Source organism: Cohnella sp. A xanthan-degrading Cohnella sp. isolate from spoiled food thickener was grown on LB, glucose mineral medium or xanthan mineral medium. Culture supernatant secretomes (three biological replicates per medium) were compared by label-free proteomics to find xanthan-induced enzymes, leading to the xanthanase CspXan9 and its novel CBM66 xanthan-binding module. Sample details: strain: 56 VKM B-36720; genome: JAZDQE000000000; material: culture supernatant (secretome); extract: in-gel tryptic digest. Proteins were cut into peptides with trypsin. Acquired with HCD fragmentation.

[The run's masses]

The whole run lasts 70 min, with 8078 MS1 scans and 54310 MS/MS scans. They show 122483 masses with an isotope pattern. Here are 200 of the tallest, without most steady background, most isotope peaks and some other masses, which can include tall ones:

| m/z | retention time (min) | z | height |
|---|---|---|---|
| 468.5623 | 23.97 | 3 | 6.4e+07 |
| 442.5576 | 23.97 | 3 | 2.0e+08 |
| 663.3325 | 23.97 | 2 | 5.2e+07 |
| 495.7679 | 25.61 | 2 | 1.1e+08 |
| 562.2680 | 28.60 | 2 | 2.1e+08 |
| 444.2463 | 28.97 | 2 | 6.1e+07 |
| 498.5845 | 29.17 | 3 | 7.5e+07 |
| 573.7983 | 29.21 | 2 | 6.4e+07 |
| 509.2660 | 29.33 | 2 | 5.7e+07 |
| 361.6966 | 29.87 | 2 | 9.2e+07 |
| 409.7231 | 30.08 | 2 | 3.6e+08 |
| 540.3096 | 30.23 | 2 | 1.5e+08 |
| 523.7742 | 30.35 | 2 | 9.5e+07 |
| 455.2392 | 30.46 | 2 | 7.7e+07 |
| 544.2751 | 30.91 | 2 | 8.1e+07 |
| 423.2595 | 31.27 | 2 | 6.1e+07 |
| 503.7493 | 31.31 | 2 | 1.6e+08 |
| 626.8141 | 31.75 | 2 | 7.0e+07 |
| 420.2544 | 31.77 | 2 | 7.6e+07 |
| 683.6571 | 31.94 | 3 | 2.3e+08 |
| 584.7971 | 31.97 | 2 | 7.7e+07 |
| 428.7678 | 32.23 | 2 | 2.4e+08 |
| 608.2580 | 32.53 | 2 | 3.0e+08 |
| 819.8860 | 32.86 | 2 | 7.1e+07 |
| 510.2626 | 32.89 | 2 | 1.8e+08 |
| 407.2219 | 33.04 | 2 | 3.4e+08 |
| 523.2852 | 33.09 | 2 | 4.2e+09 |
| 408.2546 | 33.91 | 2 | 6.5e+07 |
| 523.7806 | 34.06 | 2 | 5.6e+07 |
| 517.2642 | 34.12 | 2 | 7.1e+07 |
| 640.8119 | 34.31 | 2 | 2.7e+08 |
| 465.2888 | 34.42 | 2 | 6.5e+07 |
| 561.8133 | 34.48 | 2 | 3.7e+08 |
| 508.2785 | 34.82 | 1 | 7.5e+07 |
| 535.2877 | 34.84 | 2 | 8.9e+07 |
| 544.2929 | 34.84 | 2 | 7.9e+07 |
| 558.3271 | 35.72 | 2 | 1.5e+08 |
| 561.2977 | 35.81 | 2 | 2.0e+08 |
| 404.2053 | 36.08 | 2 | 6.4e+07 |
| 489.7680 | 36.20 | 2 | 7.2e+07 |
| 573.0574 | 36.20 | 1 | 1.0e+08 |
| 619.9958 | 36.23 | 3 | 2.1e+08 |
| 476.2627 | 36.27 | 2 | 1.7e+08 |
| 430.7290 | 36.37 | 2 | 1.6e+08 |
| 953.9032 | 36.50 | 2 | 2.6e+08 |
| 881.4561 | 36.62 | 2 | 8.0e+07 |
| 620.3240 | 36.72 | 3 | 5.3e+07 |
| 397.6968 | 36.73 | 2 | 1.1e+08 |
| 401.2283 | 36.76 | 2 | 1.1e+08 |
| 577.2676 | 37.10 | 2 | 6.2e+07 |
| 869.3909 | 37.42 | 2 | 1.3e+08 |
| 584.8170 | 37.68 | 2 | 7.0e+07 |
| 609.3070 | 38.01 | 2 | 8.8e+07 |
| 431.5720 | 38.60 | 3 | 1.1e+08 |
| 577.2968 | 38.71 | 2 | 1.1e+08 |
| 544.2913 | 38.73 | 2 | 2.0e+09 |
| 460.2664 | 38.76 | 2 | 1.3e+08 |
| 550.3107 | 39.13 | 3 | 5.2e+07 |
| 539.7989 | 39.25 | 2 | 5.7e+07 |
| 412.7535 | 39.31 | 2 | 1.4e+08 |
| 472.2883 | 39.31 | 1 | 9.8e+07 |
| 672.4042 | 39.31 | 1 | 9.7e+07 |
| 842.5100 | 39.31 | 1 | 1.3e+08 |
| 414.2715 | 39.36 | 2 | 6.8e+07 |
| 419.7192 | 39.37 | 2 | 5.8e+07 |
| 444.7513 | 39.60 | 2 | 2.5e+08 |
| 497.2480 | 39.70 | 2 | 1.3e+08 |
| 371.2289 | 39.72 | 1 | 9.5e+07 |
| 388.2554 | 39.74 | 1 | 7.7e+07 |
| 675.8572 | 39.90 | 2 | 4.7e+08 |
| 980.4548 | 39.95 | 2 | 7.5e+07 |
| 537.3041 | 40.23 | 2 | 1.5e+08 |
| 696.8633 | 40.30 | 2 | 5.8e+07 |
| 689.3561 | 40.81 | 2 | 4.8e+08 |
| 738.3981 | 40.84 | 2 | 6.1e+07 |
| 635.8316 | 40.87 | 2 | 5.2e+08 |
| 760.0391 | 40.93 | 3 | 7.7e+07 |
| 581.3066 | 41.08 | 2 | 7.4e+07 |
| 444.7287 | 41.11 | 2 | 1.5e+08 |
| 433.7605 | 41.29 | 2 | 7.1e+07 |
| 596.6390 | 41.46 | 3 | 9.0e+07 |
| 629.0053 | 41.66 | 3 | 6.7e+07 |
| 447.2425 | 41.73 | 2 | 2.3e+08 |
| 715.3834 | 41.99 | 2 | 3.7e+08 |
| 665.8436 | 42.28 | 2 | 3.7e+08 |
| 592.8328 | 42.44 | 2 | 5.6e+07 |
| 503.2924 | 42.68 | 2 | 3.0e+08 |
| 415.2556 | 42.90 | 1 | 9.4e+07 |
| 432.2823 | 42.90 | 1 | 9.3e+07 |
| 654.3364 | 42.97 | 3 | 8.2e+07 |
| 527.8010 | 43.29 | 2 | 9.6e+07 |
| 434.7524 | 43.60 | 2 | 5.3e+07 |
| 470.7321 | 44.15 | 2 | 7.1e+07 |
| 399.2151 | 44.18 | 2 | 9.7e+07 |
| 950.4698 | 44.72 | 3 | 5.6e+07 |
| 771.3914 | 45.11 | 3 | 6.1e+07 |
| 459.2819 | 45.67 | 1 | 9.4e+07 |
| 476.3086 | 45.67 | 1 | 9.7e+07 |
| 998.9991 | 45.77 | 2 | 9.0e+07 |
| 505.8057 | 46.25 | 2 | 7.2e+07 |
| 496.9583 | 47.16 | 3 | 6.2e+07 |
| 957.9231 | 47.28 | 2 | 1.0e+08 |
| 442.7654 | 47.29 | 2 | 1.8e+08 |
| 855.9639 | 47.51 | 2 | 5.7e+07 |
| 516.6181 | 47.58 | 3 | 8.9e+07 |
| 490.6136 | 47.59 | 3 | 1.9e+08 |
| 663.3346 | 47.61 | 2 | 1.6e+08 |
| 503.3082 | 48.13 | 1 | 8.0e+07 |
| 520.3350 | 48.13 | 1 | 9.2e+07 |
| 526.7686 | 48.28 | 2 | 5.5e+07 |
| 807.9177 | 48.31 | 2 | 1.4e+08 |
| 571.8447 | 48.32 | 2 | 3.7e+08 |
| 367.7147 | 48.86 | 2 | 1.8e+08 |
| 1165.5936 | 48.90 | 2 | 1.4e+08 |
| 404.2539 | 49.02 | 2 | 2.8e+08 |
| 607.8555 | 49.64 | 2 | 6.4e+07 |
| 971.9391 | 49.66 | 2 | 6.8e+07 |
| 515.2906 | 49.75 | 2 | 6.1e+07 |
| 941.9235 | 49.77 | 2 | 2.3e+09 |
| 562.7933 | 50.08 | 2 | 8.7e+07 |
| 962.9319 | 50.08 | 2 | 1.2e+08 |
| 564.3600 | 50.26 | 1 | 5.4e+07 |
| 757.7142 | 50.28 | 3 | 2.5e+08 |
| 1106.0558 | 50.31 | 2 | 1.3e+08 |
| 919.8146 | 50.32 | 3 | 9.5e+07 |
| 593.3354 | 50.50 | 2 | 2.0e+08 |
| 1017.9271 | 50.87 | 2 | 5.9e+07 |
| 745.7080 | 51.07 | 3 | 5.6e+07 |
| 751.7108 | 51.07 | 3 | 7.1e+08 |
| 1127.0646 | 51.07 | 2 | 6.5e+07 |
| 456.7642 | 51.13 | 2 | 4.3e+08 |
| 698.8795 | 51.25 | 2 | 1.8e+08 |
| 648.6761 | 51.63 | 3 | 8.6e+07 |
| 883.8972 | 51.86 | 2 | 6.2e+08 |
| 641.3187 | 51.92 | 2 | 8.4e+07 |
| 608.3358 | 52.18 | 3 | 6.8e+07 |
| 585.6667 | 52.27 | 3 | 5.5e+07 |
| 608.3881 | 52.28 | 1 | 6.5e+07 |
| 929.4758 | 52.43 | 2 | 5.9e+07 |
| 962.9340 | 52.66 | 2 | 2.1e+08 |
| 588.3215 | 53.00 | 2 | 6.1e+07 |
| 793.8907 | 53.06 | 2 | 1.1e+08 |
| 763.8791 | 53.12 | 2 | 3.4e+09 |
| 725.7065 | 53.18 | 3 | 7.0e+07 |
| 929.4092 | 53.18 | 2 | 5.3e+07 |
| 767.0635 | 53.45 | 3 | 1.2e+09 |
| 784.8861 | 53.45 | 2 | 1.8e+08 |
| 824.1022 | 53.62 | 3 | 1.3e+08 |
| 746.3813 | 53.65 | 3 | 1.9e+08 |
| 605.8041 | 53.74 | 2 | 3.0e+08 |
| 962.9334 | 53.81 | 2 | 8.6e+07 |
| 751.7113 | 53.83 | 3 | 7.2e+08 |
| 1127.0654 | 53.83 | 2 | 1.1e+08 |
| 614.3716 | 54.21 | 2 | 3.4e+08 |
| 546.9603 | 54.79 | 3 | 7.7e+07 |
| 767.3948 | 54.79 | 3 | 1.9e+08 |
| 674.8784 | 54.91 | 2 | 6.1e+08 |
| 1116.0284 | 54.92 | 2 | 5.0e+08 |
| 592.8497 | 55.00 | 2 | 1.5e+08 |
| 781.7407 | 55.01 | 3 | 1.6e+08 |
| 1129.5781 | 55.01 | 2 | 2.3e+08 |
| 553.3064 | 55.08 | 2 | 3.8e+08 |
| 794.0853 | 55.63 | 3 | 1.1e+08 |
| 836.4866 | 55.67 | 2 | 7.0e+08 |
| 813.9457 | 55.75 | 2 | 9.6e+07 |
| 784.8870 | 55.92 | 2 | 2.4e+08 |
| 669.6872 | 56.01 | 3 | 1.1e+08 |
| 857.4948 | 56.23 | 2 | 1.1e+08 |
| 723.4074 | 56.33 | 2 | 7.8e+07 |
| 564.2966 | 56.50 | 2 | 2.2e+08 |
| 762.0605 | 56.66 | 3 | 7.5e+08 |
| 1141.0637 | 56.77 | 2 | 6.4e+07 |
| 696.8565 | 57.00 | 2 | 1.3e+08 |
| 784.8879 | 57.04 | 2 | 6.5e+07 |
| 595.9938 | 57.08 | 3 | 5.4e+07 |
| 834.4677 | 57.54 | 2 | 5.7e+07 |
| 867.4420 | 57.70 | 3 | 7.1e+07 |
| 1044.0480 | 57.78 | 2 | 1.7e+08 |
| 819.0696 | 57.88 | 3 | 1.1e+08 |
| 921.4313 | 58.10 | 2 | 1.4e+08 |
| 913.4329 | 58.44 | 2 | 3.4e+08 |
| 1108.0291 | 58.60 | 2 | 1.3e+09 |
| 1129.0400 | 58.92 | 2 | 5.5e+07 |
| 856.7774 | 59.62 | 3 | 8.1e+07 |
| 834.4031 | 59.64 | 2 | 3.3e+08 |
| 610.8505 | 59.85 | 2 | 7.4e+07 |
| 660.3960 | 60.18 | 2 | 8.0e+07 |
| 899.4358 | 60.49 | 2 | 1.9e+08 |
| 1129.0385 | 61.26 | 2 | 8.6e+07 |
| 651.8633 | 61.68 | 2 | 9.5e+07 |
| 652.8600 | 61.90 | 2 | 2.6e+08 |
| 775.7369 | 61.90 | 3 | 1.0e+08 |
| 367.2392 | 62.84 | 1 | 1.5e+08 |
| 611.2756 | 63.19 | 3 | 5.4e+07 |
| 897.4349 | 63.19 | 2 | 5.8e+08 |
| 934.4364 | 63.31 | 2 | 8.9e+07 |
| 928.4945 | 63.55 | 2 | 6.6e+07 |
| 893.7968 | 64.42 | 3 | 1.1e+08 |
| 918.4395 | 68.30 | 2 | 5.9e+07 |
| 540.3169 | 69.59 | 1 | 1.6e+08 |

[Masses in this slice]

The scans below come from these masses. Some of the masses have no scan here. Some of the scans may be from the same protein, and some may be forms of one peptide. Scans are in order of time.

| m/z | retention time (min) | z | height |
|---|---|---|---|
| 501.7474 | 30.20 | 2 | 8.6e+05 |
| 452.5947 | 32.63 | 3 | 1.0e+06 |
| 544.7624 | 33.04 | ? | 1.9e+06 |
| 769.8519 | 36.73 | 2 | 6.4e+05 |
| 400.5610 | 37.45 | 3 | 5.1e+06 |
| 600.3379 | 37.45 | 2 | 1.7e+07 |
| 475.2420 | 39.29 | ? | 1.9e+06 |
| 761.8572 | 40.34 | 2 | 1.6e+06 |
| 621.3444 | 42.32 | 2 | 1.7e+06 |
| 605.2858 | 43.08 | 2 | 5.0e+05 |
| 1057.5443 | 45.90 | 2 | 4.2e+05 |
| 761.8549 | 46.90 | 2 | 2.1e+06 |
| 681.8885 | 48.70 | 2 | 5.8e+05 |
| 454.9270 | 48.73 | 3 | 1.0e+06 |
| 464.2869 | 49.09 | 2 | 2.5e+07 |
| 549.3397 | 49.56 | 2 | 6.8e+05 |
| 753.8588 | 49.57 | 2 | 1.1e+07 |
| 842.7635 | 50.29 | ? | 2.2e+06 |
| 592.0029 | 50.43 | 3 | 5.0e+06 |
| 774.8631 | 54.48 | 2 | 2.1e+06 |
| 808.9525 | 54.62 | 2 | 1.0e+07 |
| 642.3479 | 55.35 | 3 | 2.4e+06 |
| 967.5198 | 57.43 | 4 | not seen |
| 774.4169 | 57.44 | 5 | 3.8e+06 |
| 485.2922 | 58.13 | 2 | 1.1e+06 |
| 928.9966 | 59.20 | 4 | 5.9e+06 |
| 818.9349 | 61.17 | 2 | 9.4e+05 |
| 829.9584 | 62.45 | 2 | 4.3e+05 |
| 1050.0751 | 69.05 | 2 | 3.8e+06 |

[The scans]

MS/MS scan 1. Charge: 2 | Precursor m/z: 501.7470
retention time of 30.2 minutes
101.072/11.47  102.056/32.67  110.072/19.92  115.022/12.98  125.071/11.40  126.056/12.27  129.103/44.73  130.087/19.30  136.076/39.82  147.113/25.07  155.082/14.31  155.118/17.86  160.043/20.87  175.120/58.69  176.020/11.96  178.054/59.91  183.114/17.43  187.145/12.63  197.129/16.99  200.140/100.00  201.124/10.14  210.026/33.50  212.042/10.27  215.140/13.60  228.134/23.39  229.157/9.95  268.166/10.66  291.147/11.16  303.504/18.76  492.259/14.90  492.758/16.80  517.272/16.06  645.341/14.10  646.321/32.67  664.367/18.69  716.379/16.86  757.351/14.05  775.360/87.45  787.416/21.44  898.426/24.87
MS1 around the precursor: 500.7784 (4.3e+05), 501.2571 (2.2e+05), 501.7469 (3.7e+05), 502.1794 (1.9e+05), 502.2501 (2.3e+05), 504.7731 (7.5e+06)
Ranking:
  NIEEQVDR 98%
Peak identities:
y1: 175.120
y4: 517.272
y5: 646.321
y6: 775.360
b2: 228.134
y6-H2O: 757.351
a2: 200.140
imm. Q: 101.072
imm. E: 102.056

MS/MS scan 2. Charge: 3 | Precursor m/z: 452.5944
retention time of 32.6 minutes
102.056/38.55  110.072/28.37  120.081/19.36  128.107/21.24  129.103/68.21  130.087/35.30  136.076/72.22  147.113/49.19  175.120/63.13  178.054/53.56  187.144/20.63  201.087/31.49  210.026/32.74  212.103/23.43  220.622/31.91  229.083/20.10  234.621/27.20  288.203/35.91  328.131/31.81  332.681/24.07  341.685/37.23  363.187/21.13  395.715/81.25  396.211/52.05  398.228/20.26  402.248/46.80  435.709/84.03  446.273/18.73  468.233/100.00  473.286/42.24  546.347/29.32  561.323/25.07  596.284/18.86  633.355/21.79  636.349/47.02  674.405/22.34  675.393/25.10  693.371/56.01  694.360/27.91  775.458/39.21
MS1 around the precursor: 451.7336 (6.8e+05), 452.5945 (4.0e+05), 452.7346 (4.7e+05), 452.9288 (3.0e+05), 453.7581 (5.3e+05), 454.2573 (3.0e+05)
Ranking:
  RSSHITLVVSEK 99%
Peak identities:
y1: 147.113
y3: 363.187
y5: 561.323
y6: 674.405
y7: 775.458
b4: 468.233
b4++: 234.621
b6++: 341.685
b7++: 398.228
y1-H2O: 129.103
y1-NH3: 130.087
b6-H2O++: 332.681
imm. E: 102.056
imm. H: 110.072
Apparently also in the isolation window: NPGYANLR, 2+, precursor 452.74. Ions: y1 175.120, b2 212.103, y2 288.203, y3 402.248, y4 473.286, y5 636.349, y6 693.371

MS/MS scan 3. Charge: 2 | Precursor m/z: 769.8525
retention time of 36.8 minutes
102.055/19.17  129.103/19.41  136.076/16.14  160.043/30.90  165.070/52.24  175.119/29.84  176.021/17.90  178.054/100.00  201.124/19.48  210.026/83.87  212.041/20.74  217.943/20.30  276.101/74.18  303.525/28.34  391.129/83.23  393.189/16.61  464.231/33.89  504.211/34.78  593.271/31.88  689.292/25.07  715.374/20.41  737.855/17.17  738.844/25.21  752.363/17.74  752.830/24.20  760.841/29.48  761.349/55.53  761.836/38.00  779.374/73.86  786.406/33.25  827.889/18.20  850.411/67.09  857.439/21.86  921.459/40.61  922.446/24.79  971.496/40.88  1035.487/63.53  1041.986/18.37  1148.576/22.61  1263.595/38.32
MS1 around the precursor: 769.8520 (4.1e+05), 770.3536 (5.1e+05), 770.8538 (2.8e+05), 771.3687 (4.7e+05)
Ranking:
  M[Oxidation]QDLNAASVEAAM[Oxidation]R 99%
Peak identities:
y1: 175.119
y3: 393.189
y4: 464.231
y5: 593.271
y7: 779.374
y8: 850.411
y9: 921.459
y10: 1035.487
y11: 1148.576
y12: 1263.595
b2: 276.101
b3: 391.129
b4: 504.211
b6: 689.292
y7-CH4SO: 715.374
y8-CH4SO: 786.406
y10-CH4SO: 971.496
p-CH4SO++: 737.855
p-H2O++: 760.841
p-NH3++: 761.349
imm. E: 102.055

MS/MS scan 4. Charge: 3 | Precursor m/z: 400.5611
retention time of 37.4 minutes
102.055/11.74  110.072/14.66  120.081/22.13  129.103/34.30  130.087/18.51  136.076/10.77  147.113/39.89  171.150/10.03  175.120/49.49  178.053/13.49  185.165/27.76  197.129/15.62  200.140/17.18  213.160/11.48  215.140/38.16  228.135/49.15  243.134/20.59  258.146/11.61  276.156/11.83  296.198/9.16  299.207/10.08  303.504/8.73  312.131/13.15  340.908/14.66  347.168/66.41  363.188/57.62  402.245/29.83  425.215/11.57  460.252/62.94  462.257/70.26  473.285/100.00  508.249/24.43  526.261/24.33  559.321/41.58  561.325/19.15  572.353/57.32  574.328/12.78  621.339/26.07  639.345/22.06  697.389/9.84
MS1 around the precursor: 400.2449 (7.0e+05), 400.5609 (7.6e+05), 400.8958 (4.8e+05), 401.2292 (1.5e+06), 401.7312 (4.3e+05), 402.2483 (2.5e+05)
Against scan 2, this peptide measures about 156.10 Da lighter. Recurring here: that scan's y1, y3 and y5. Moved by the same mass: scan 2's b4 to 312.131 (b3 here).
Ranking:
  SSHITLVVSEK 99%
Peak identities:
y1: 147.113
y2: 276.156
y3: 363.188
y4: 462.257
y5: 561.325
b3: 312.131
b4: 425.215
b5: 526.261
b6: 639.345
y1-H2O: 129.103
y1-NH3: 130.087
y2-H2O: 258.146
b5-H2O: 508.249
b6-H2O: 621.339
imm. E: 102.055
imm. H: 110.072

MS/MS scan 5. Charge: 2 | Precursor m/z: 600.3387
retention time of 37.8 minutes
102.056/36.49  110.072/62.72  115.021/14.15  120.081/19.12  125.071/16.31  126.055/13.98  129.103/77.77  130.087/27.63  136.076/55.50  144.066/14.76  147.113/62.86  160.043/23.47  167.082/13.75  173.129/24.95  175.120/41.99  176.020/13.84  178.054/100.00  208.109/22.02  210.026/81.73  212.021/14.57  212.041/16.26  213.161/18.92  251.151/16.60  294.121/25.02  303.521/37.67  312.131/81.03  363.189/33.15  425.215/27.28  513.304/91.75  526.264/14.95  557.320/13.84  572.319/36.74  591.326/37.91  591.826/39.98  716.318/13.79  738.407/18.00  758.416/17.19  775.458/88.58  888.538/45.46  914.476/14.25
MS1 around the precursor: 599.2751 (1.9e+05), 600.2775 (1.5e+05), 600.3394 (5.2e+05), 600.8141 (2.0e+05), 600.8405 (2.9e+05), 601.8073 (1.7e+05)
The same neutral mass as scan 4, at another charge and at about the same time. Shared peaks include scan 4's b3, b4, b5, y1 and y3.
Ranking:
  SSHITLVVSEK 99%
Peak identities:
y1: 147.113
y3: 363.189
y7: 775.458
y8: 888.538
y9++: 513.304
b3: 312.131
b4: 425.215
b5: 526.264
y1-H2O: 129.103
y1-NH3: 130.087
b3-H2O: 294.121
p-H2O++: 591.326
p-NH3++: 591.826
int. LV: 213.161
int. HI: 251.151
imm. E: 102.056
imm. H: 110.072

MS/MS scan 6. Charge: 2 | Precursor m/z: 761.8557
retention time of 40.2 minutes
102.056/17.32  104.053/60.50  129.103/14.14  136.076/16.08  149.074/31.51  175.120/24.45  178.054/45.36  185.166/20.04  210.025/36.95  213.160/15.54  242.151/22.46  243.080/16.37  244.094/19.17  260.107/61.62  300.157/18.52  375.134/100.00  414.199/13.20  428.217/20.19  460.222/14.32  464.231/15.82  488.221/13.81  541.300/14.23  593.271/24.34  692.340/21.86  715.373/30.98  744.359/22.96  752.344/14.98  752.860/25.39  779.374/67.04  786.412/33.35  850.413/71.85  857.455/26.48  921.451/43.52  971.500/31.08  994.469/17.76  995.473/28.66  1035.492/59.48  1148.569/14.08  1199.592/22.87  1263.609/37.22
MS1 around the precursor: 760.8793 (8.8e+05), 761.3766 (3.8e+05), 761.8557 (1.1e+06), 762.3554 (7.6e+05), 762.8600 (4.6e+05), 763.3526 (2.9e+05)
Compared with scan 3, this peptide measures about 15.99 Da lighter. Recurring here: scan 3's y4, y5, y7, y8, y9, y10, y11 and y12. Shifted by that mass: scan 3's b2 to 260.107, b3 to 375.134, b4 to 488.221.
Ranking:
  MQDLNAASVEAAM[Oxidation]R 99%
Peak identities:
y1: 175.120
y4: 464.231
y5: 593.271
y6: 692.340
y7: 779.374
y8: 850.413
y9: 921.451
y10: 1035.492
y11: 1148.569
y12: 1263.609
b2: 260.107
b3: 375.134
b4: 488.221
y7-CH4SO: 715.373
y8-CH4SO: 786.412
y9-CH4SO: 857.455
y10-CH4SO: 971.500
b2-NH3: 243.080
a4: 460.222
p-H2O++: 752.860
int. QD: 244.094
int. VEA: 300.157
int. DLNA: 414.199
imm. E: 102.056
imm. M: 104.053

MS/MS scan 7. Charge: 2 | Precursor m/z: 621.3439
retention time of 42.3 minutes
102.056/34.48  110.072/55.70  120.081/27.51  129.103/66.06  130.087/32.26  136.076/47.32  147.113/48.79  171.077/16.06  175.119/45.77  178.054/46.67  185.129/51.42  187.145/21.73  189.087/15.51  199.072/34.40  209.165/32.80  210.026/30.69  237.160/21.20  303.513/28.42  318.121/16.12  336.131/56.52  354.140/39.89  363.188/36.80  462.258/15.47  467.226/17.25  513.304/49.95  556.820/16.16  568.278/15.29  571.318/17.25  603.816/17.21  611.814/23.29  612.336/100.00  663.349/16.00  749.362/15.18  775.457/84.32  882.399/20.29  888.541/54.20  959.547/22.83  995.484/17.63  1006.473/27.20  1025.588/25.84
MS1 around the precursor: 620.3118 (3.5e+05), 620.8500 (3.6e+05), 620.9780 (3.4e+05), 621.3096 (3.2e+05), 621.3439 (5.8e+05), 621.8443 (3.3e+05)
Relative to scan 5, the neutral mass is about 42.01 Da heavier. Recurring here: scan 5's y1, y3, y7, y8 and y9++. Moved by the same mass: that scan's b3 to 354.140, b4 to 467.226, b5 to 568.278.
Ranking:
  [Acetyl]-SSHITLVVSEK 85%
Peak identities:
y1: 147.113
y3: 363.188
y4: 462.258
y7: 775.457
y8: 888.541
y9++: 513.304
y10++: 556.820
b3: 354.140
b4: 467.226
b5: 568.278
y1-H2O: 129.103
y1-NH3: 130.087
b2-H2O: 199.072
b3-H2O: 336.131
b6-H2O: 663.349
a1: 102.056
a2: 189.087
p-H2O++: 612.336
imm. H: 110.072

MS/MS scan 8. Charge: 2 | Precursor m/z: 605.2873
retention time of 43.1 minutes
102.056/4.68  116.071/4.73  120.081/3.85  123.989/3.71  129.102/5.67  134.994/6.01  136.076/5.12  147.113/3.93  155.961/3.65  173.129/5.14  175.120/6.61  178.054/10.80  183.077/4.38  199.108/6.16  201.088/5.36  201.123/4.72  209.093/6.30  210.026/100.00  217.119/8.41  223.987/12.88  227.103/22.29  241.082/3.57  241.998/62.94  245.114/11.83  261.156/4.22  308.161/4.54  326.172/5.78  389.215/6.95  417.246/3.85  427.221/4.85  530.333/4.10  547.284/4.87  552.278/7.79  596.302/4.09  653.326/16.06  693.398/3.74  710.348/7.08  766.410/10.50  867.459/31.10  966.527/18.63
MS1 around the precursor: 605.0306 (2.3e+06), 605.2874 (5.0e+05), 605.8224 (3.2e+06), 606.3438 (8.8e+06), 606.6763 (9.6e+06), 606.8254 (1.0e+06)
Ranking:
  EEEEYLLER 80%
Peak identities:
y1: 175.120
y3: 417.246
y4: 530.333
y5: 693.398
b2-H2O: 241.082
a1: 102.056
imm. Y: 136.076

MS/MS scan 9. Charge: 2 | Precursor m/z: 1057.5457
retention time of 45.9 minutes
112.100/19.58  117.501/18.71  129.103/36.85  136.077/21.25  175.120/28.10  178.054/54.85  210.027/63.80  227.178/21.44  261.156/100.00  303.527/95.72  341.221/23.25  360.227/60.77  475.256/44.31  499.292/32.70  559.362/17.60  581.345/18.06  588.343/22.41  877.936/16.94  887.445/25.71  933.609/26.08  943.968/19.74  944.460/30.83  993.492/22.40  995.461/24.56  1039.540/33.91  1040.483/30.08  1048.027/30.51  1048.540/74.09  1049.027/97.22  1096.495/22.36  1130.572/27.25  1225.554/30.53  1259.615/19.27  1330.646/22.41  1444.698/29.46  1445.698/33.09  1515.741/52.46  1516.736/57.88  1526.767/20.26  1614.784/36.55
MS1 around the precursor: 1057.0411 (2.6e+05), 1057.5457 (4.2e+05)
Ranking:
  LLNSAVANAEHNYQLDVNK as its M+1 isotope 99%
Peak identities:
y2: 261.156
y3: 360.227
y4: 475.256
y5: 588.343
y9: 1130.572
y10: 1259.615
y11: 1330.646
y12: 1444.698
y13: 1515.741
y14: 1614.784
y17++: 943.968
b2: 227.178
b3: 341.221
b5: 499.292
y1-H2O: 129.103
y16-H2O++: 877.936
p-NH3++: 1048.540
imm. Y: 136.077
y12 iso1: 1445.698
y13 iso1: 1516.736

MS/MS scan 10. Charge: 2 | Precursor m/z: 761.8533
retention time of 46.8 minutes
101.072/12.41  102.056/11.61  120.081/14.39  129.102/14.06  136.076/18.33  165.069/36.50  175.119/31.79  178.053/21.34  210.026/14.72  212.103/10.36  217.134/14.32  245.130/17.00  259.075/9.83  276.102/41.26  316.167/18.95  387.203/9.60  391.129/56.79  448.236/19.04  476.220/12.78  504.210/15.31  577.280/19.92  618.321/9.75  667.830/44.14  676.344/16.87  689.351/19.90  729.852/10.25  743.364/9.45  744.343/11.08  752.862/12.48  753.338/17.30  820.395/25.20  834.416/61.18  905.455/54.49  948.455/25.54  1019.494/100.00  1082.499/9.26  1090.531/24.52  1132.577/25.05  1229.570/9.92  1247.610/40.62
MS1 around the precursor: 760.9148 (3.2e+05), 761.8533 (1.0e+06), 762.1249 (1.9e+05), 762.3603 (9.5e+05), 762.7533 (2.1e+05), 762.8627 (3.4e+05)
Against scan 3, this peptide measures about 16.00 Da lighter. Recurring here: scan 3's b2, b3, b4 and y1. Shifted by that mass: scan 3's y4 to 448.236, y5 to 577.280, y8 to 834.416, y9 to 905.455, y10 to 1019.494.
Ranking:
  M[Oxidation]QDLNAASVEAAMR 99%
Peak identities:
y1: 175.119
y4: 448.236
y5: 577.280
y6: 676.344
y8: 834.416
y9: 905.455
y10: 1019.494
y11: 1132.577
y12: 1247.610
b2: 276.102
b3: 391.129
b4: 504.210
b2-CH4SO: 212.103
b2-NH3: 259.075
a4: 476.220
p-CH4SO++: 729.852
p-NH3++: 753.338
imm. Q: 101.072
imm. E: 102.056

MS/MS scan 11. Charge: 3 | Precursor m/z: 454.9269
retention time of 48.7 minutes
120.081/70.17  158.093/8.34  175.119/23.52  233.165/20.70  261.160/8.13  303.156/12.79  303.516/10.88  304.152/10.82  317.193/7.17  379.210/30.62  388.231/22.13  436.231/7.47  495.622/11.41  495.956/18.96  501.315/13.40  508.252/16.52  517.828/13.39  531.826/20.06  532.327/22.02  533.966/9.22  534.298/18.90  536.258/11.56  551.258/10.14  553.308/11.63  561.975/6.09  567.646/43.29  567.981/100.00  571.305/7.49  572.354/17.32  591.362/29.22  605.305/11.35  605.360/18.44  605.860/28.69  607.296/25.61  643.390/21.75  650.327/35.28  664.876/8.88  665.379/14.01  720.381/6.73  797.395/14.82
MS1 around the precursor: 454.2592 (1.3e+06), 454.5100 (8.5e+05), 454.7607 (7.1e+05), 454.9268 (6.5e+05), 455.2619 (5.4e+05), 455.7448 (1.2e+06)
Ranking:
  HNAVNALAAVAVGR 90%
Peak identities:
y1: 175.119
y5: 501.315
y6: 572.354
y7: 643.390
b5: 536.258
b6: 607.296
b6++: 304.152
b7: 720.381
y1-NH3: 158.093

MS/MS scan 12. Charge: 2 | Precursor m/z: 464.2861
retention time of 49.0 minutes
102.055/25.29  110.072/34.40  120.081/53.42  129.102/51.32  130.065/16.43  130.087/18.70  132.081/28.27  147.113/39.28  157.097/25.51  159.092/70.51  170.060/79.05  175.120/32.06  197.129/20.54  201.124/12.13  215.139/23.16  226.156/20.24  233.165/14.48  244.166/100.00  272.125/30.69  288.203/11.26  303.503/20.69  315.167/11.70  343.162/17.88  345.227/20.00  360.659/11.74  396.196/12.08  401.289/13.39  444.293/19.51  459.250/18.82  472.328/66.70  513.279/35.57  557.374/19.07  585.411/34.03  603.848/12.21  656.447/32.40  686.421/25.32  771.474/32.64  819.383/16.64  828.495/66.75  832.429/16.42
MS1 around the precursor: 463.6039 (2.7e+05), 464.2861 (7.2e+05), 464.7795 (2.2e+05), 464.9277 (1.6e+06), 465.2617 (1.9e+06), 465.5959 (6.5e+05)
Ranking:
  VGDAIAILR 99%
Peak identities:
y1: 175.120
y2: 288.203
y3: 401.289
y4: 472.328
y5: 585.411
y6: 656.447
y7: 771.474
y8: 828.495
b2: 157.097
b3: 272.125
b4: 343.162
a2: 129.102
a4: 315.167

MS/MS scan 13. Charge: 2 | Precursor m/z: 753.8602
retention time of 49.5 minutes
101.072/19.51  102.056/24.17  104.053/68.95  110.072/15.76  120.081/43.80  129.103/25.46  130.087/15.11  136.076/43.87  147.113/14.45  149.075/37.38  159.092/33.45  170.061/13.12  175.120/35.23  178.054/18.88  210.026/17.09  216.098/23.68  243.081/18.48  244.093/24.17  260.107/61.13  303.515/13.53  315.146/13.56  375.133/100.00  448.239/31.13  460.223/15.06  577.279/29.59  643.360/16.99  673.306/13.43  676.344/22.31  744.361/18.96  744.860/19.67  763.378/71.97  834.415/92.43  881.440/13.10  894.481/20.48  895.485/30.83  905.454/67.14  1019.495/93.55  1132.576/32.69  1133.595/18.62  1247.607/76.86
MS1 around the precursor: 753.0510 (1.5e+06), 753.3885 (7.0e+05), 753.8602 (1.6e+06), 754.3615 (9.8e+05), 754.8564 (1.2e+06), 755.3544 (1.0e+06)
Relative to scan 10, the neutral mass is about 15.99 Da lighter. Shared peaks include scan 10's y4, y5, y6, y8, y9, y10, y11 and y12. Shifted by that mass: that scan's b3 to 375.133.
Ranking:
  MQDLNAASVEAAMR 99%
Peak identities:
y1: 175.120
y4: 448.239
y5: 577.279
y6: 676.344
y7: 763.378
y8: 834.415
y9: 905.454
y10: 1019.495
y11: 1132.576
y12: 1247.607
b2: 260.107
b3: 375.133
b2-NH3: 243.081
int. QD-CO: 216.098
int. QD: 244.093
imm. Q: 101.072
imm. E: 102.056
imm. M: 104.053

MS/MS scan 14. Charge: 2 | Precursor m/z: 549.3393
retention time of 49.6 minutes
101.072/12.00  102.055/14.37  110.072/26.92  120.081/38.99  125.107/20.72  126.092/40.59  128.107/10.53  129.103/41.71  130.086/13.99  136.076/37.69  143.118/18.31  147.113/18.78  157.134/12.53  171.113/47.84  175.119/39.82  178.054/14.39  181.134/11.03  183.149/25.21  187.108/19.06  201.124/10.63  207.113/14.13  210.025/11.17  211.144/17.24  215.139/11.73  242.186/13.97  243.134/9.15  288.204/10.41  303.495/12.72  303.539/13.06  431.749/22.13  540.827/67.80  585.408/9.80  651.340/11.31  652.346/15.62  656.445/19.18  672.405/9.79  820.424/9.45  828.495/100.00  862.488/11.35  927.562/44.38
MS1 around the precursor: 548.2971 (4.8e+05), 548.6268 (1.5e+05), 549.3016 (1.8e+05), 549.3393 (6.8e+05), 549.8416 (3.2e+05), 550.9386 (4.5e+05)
Compared with scan 12, this peptide measures about 170.11 Da heavier. Shared peaks include that scan's y1, y2, y5, y6 and y8.
Ranking:
  [Acetyl]-KVGDAIAILR 90%
Peak identities:
y1: 175.119
y2: 288.204
y5: 585.408
y6: 656.445
y8: 828.495
y9: 927.562
b1: 171.113
a1: 143.118
a2: 242.186
p-NH3++: 540.827

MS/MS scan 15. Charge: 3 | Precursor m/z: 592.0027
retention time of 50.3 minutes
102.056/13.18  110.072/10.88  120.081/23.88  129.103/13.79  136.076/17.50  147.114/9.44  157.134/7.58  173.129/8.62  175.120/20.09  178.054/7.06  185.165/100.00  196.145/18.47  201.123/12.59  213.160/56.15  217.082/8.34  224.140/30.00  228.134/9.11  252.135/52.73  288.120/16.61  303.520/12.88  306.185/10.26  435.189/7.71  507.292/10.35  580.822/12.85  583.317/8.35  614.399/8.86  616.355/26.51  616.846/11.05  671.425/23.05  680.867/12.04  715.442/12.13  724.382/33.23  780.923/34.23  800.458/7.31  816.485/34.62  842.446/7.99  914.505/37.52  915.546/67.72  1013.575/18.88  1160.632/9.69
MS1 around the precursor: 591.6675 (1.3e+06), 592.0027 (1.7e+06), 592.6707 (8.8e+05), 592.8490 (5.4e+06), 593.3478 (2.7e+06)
Ranking:
  LVISEAFVNEGPTLKR as its M+1 isotope 99%
Peak identities:
y1: 175.120
y5: 614.399
y6: 671.425
y7: 800.458
y8: 914.505
y9: 1013.575
y9++: 507.292
y10: 1160.632
y10++: 580.822
y12++: 680.867
y13++: 724.382
y14++: 780.923
b2: 213.160
a2: 185.165
int. IS-CO: 173.129
int. IS: 201.123
int. SE: 217.082
int. SEA: 288.120
int. SEAF: 435.189
imm. E: 102.056
imm. F: 120.081

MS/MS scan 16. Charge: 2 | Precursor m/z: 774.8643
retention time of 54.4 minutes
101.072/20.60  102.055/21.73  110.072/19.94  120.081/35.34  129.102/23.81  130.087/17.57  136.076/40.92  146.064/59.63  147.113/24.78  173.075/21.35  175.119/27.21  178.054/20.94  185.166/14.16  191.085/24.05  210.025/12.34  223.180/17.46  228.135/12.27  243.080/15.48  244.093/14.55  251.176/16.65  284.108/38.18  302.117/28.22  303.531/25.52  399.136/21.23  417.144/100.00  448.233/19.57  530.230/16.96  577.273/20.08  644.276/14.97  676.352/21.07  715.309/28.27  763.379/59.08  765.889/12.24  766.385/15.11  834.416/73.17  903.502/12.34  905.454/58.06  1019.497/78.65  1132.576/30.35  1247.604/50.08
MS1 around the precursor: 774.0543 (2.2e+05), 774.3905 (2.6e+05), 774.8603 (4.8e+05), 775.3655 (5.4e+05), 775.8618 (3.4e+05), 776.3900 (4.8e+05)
Against scan 13, the neutral mass is about 42.01 Da heavier. Shared peaks include scan 13's y5, y6, y7, y8, y9, y10, y11 and y12. Moved by the same mass: that scan's b2 to 302.117, b3 to 417.144.
Ranking:
  [Acetyl]-MQDLNAASVEAAMR 80%
Peak identities:
y1: 175.119
y4: 448.233
y5: 577.273
y6: 676.352
y7: 763.379
y8: 834.416
y9: 905.454
y10: 1019.497
y11: 1132.576
y12: 1247.604
b2: 302.117
b3: 417.144
b4: 530.230
b5: 644.276
b6: 715.309
b2-H2O: 284.108
b3-H2O: 399.136
a1: 146.064
int. LN: 228.135
int. QD: 244.093
imm. Q: 101.072
imm. E: 102.055

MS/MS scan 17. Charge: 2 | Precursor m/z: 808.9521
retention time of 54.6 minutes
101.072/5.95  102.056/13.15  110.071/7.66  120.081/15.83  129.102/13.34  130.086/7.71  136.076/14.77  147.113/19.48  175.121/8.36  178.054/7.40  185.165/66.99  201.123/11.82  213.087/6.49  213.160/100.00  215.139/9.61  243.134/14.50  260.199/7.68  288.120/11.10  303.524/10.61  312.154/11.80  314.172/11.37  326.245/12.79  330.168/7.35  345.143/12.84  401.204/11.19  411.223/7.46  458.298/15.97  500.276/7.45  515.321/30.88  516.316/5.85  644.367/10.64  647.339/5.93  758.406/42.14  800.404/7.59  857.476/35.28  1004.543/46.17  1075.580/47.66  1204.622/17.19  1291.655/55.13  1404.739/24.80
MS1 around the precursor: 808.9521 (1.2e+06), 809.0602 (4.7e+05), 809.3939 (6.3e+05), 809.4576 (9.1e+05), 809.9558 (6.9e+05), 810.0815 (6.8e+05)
Ranking:
  LVISEAFVNEGPTLK 99%
Peak identities:
y1: 147.113
y2: 260.199
y4: 458.298
y5: 515.321
y6: 644.367
y7: 758.406
y8: 857.476
y9: 1004.543
y10: 1075.580
y11: 1204.622
y12: 1291.655
y13: 1404.739
b2: 213.160
b3: 326.245
y1-H2O: 129.102
y1-NH3: 130.086
a2: 185.165
int. IS: 201.123
int. TL: 215.139
int. SEA: 288.120
int. ISE-H2O: 312.154
int. ISE: 330.168
int. ISEA: 401.204
imm. E: 102.056
imm. F: 120.081

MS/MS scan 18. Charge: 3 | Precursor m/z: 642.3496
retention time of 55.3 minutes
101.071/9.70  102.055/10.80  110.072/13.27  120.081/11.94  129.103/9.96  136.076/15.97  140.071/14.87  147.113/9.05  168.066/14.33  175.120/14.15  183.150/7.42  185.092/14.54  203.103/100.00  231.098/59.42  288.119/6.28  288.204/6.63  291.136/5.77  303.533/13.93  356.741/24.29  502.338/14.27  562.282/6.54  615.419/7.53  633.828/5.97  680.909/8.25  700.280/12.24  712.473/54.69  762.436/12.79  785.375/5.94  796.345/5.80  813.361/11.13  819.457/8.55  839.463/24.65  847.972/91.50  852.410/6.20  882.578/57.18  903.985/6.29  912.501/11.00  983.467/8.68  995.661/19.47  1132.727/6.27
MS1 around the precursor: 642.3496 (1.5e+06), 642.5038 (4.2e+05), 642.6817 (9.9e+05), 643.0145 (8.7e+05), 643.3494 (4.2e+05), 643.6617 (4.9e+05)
Ranking: no peptide assigned

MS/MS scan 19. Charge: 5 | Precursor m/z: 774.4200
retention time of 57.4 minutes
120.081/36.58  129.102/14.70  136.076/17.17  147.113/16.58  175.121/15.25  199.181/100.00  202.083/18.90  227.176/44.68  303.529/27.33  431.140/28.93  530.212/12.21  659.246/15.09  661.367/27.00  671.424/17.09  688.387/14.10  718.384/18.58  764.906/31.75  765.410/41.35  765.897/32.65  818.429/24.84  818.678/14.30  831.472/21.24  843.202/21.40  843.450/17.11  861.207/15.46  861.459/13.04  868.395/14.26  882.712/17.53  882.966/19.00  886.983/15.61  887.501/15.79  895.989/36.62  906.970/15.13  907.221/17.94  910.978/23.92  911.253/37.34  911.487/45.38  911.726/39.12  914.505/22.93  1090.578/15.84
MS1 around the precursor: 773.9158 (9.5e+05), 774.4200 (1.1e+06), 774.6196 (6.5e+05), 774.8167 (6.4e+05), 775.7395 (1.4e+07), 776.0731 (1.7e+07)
Ranking:
  LLNSAVANAEHNYQLDVNKLVISEAFVNEGPTLKR as its M+1 isotope 45%
Peak identities:
y1: 175.121
y6: 671.424
y8: 914.505
y16++: 886.983
y29+++: 1090.578
b2: 227.176
a2: 199.181
imm. F: 120.081
imm. Y: 136.076

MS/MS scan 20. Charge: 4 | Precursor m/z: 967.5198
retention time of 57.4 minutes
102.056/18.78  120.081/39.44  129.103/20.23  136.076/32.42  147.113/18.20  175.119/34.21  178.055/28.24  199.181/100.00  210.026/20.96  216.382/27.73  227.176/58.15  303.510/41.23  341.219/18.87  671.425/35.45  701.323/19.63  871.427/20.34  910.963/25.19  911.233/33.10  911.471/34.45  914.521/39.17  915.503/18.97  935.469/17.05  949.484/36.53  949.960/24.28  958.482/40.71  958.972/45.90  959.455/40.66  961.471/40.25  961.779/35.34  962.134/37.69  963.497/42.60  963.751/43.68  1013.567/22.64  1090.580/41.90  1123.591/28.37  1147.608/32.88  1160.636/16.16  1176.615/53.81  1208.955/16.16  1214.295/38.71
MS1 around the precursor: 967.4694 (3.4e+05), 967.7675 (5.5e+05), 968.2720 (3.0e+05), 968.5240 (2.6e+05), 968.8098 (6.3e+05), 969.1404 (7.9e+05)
Ranking:
  LLNSAVANAEHNYQLDVNKLVISEAFVNEGPTLKR 90%
Peak identities:
y1: 175.119
y6: 671.425
y8: 914.521
y9: 1013.567
y10: 1160.636
y29+++: 1090.580
y30+++: 1123.591
y33+++: 1214.295
b2: 227.176
b3: 341.219
a2: 199.181
imm. E: 102.056
imm. F: 120.081
imm. Y: 136.076

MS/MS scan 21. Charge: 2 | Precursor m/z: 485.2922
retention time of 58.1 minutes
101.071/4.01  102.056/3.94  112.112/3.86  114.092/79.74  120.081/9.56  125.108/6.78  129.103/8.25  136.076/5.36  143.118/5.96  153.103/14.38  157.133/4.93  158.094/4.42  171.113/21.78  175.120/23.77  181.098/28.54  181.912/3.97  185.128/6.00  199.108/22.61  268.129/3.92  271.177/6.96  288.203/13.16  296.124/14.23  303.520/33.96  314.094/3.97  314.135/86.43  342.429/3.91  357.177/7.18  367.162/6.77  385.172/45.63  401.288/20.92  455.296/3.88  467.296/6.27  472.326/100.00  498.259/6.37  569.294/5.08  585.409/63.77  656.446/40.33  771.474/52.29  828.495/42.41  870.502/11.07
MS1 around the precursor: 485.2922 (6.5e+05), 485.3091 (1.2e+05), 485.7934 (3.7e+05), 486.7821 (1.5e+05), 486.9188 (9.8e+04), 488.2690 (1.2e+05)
Relative to scan 12, this peptide measures about 42.01 Da heavier. Recurring here: that scan's y1, y2, y3, y4, y5, y6, y7 and y8. Shifted by that mass: that scan's b2 to 199.108, b3 to 314.135, b4 to 385.172.
Ranking:
  [Acetyl]-VGDAIAILR 90%
Peak identities:
y1: 175.120
y2: 288.203
y3: 401.288
y4: 472.326
y5: 585.409
y6: 656.446
y7: 771.474
y8: 828.495
b2: 199.108
b3: 314.135
b4: 385.172
b5: 498.259
b6: 569.294
y1-NH3: 158.094
y2-NH3: 271.177
y4-NH3: 455.296
b2-H2O: 181.098
b3-H2O: 296.124
b4-H2O: 367.162
a1: 114.092
a2: 171.113
a4: 357.177
int. AI-CO: 157.133
int. AI: 185.128

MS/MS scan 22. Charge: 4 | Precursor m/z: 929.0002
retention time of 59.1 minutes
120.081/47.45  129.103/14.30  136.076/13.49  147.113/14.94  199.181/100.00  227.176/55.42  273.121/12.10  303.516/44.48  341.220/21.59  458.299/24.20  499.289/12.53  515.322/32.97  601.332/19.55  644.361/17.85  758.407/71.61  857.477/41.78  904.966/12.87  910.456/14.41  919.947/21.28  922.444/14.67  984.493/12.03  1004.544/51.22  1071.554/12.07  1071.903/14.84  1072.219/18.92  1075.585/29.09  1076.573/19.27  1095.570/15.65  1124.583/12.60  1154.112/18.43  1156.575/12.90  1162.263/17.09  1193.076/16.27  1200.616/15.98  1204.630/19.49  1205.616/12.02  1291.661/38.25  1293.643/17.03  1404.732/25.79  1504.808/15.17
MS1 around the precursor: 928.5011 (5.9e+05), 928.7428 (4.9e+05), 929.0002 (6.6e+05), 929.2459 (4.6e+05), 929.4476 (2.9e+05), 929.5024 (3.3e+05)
Ranking:
  LLNSAVANAEHNYQLDVNKLVISEAFVNEGPTLK as its M+2 isotope 85%
Peak identities:
y1: 147.113
y4: 458.299
y5: 515.322
y6: 644.361
y7: 758.407
y8: 857.477
y9: 1004.544
y10: 1075.585
y11: 1204.630
y12: 1291.661
y13: 1404.732
y29+++: 1071.554
y32+++: 1162.263
b2: 227.176
b3: 341.220
b5: 499.289
b21++: 1154.112
y1-H2O: 129.103
b20-H2O++: 1095.570
a2: 199.181
int. NSA: 273.121
imm. F: 120.081
imm. Y: 136.076

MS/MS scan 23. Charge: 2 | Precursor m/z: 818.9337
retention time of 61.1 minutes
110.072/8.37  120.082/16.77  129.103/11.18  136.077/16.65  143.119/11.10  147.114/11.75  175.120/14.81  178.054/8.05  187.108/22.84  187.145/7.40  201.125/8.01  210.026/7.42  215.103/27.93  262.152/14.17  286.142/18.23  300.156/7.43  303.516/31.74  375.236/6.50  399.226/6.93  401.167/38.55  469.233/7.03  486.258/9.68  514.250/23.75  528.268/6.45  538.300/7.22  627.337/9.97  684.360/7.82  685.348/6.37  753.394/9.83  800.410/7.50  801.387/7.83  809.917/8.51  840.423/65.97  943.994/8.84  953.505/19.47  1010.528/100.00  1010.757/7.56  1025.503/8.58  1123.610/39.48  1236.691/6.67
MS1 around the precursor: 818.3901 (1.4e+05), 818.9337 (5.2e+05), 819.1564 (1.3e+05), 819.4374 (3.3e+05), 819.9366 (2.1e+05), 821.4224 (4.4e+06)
Ranking:
  DVADLLGISQSYISR 99%
Peak identities:
y1: 175.120
y2: 262.152
y3: 375.236
y4: 538.300
y6: 753.394
y7: 840.423
y8: 953.505
y9: 1010.528
y10: 1123.610
y11: 1236.691
b2: 215.103
b3: 286.142
b4: 401.167
b5: 514.250
b6: 627.337
b7: 684.360
a2: 187.108
a5: 486.258
p-H2O++: 809.917
int. IS: 201.125
int. ADL: 300.156
int. VADL: 399.226
imm. Y: 136.077

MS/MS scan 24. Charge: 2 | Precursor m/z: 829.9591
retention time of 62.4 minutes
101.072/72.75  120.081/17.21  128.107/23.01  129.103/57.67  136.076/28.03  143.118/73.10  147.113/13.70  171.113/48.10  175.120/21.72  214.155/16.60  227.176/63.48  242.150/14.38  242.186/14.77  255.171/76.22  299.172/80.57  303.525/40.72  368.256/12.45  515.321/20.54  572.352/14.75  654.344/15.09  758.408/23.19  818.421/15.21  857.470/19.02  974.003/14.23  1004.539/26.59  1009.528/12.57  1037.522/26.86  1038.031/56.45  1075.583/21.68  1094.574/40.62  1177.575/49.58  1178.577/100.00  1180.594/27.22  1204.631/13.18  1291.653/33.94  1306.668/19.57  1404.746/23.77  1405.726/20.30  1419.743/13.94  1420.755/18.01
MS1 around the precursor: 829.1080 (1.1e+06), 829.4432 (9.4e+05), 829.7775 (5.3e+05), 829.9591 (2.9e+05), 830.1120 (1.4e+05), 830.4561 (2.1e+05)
Against scan 17, the neutral mass is about 42.01 Da heavier. Shared peaks include scan 17's y5, y7, y8, y9, y10, y11, y12 and y13. Moved by the same mass: scan 17's b2 to 255.171, b3 to 368.256.
Ranking:
  [Acetyl]-LVISEAFVNEGPTLK 75%
Peak identities:
y1: 147.113
y5: 515.321
y7: 758.408
y8: 857.470
y9: 1004.539
y10: 1075.583
y11: 1204.631
y12: 1291.653
y13: 1404.746
b2: 255.171
b3: 368.256
y1-H2O: 129.103
y2-H2O: 242.186
a1: 128.107
a2: 227.176
imm. F: 120.081

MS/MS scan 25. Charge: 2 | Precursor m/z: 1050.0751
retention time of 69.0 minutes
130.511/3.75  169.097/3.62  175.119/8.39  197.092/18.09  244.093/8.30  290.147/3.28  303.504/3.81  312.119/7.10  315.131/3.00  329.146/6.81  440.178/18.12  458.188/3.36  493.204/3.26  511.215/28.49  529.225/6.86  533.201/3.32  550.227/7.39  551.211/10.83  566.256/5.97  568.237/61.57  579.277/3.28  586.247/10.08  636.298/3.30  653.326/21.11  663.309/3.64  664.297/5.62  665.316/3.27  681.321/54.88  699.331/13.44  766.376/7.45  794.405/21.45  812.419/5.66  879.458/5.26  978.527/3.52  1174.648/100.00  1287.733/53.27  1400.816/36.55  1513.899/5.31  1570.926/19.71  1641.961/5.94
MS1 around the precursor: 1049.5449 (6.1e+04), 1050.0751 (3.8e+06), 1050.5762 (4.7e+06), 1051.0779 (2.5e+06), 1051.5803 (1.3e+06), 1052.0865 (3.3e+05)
Ranking:
  [Acetyl]-TADQAGLIIPVVITVFEDR 35%
Peak identities:
y1: 175.119
y2: 290.147
y4: 566.256
y6: 766.376
y7: 879.458
y8: 978.527
y10: 1174.648
y11: 1287.733
y12: 1400.816
y13: 1513.899
y14: 1570.926
y15: 1641.961
b4: 458.188
b5: 529.225
b6: 586.247
b7: 699.331
b8: 812.419
b2-H2O: 197.092
b3-H2O: 312.119
b4-H2O: 440.178
b5-H2O: 511.215
b6-H2O: 568.237
b7-H2O: 681.321
b8-H2O: 794.405
int. DQ: 244.093
int. ADQ: 315.131

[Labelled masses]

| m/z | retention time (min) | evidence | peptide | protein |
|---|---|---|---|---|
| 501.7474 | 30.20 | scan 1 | NIEEQVDR | sigE |
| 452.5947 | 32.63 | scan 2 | RSSHITLVVSEK | rplV |
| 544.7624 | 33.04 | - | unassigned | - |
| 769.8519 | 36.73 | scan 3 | M[Oxidation]QDLNAASVEAAM[Oxidation]R | rplK |
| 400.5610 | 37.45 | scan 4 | SSHITLVVSEK | rplV |
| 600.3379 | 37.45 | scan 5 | SSHITLVVSEK | rplV |
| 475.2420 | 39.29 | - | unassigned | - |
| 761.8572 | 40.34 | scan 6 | MQDLNAASVEAAM[Oxidation]R | rplK |
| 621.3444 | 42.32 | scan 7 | [Acetyl]-SSHITLVVSEK | rplV |
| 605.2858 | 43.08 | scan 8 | EEEEYLLER (uncertain) | sigE, if the peptide is right |
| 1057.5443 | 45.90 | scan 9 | LLNSAVANAEHNYQLDVNK as its M+1 isotope | rplV |
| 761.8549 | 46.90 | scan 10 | M[Oxidation]QDLNAASVEAAMR | rplK |
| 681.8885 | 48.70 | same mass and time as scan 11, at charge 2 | HNAVNALAAVAVGR | a variant or close relative of murF |
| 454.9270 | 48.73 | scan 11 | HNAVNALAAVAVGR | a variant or close relative of murF |
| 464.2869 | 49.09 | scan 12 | VGDAIAILR | rplV |
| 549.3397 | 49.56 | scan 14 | [Acetyl]-KVGDAIAILR | rplV |
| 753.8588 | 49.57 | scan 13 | MQDLNAASVEAAMR | rplK |
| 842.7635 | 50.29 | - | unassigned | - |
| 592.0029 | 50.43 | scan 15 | LVISEAFVNEGPTLKR as its M+1 isotope | rplV |
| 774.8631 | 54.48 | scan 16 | [Acetyl]-MQDLNAASVEAAMR (uncertain) | rplK, if the peptide is right |
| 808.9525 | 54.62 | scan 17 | LVISEAFVNEGPTLK | rplV |
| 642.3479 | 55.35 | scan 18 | unassigned | - |
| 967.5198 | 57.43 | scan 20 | LLNSAVANAEHNYQLDVNKLVISEAFVNEGPTLKR | rplV |
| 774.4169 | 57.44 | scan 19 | LLNSAVANAEHNYQLDVNKLVISEAFVNEGPTLKR as its M+1 isotope (only a guess) | rplV, if the peptide is right |
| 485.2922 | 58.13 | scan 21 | [Acetyl]-VGDAIAILR | rplV |
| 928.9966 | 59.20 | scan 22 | LLNSAVANAEHNYQLDVNKLVISEAFVNEGPTLK as its M+2 isotope | rplV |
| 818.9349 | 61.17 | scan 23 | DVADLLGISQSYISR | sigE |
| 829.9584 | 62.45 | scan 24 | [Acetyl]-LVISEAFVNEGPTLK (uncertain) | rplV, if the peptide is right |
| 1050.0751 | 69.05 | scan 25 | [Acetyl]-TADQAGLIIPVVITVFEDR (only a guess) | rplK, if the peptide is right |

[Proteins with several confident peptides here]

- Scans 1 and 23: 2 peptides of RNA polymerase sigma factor (sigE, A0ABT6TI85, Cohnella hashimotonis). These scans cover residues 168-175 and 209-223 of its 240 residues. Scan 8 may belong here too.
- Scans 2, 4, 5, 7, 9, 12, 14, 15, 17, 20, 21 and 22: 9 peptides of Large ribosomal subunit protein uL22 (rplV, A0ABT6T990, Cohnella hashimotonis). These scans cover residues 30-39, 52-86 and 101-112 of its 112 residues. Scans 19 and 24 may belong here too.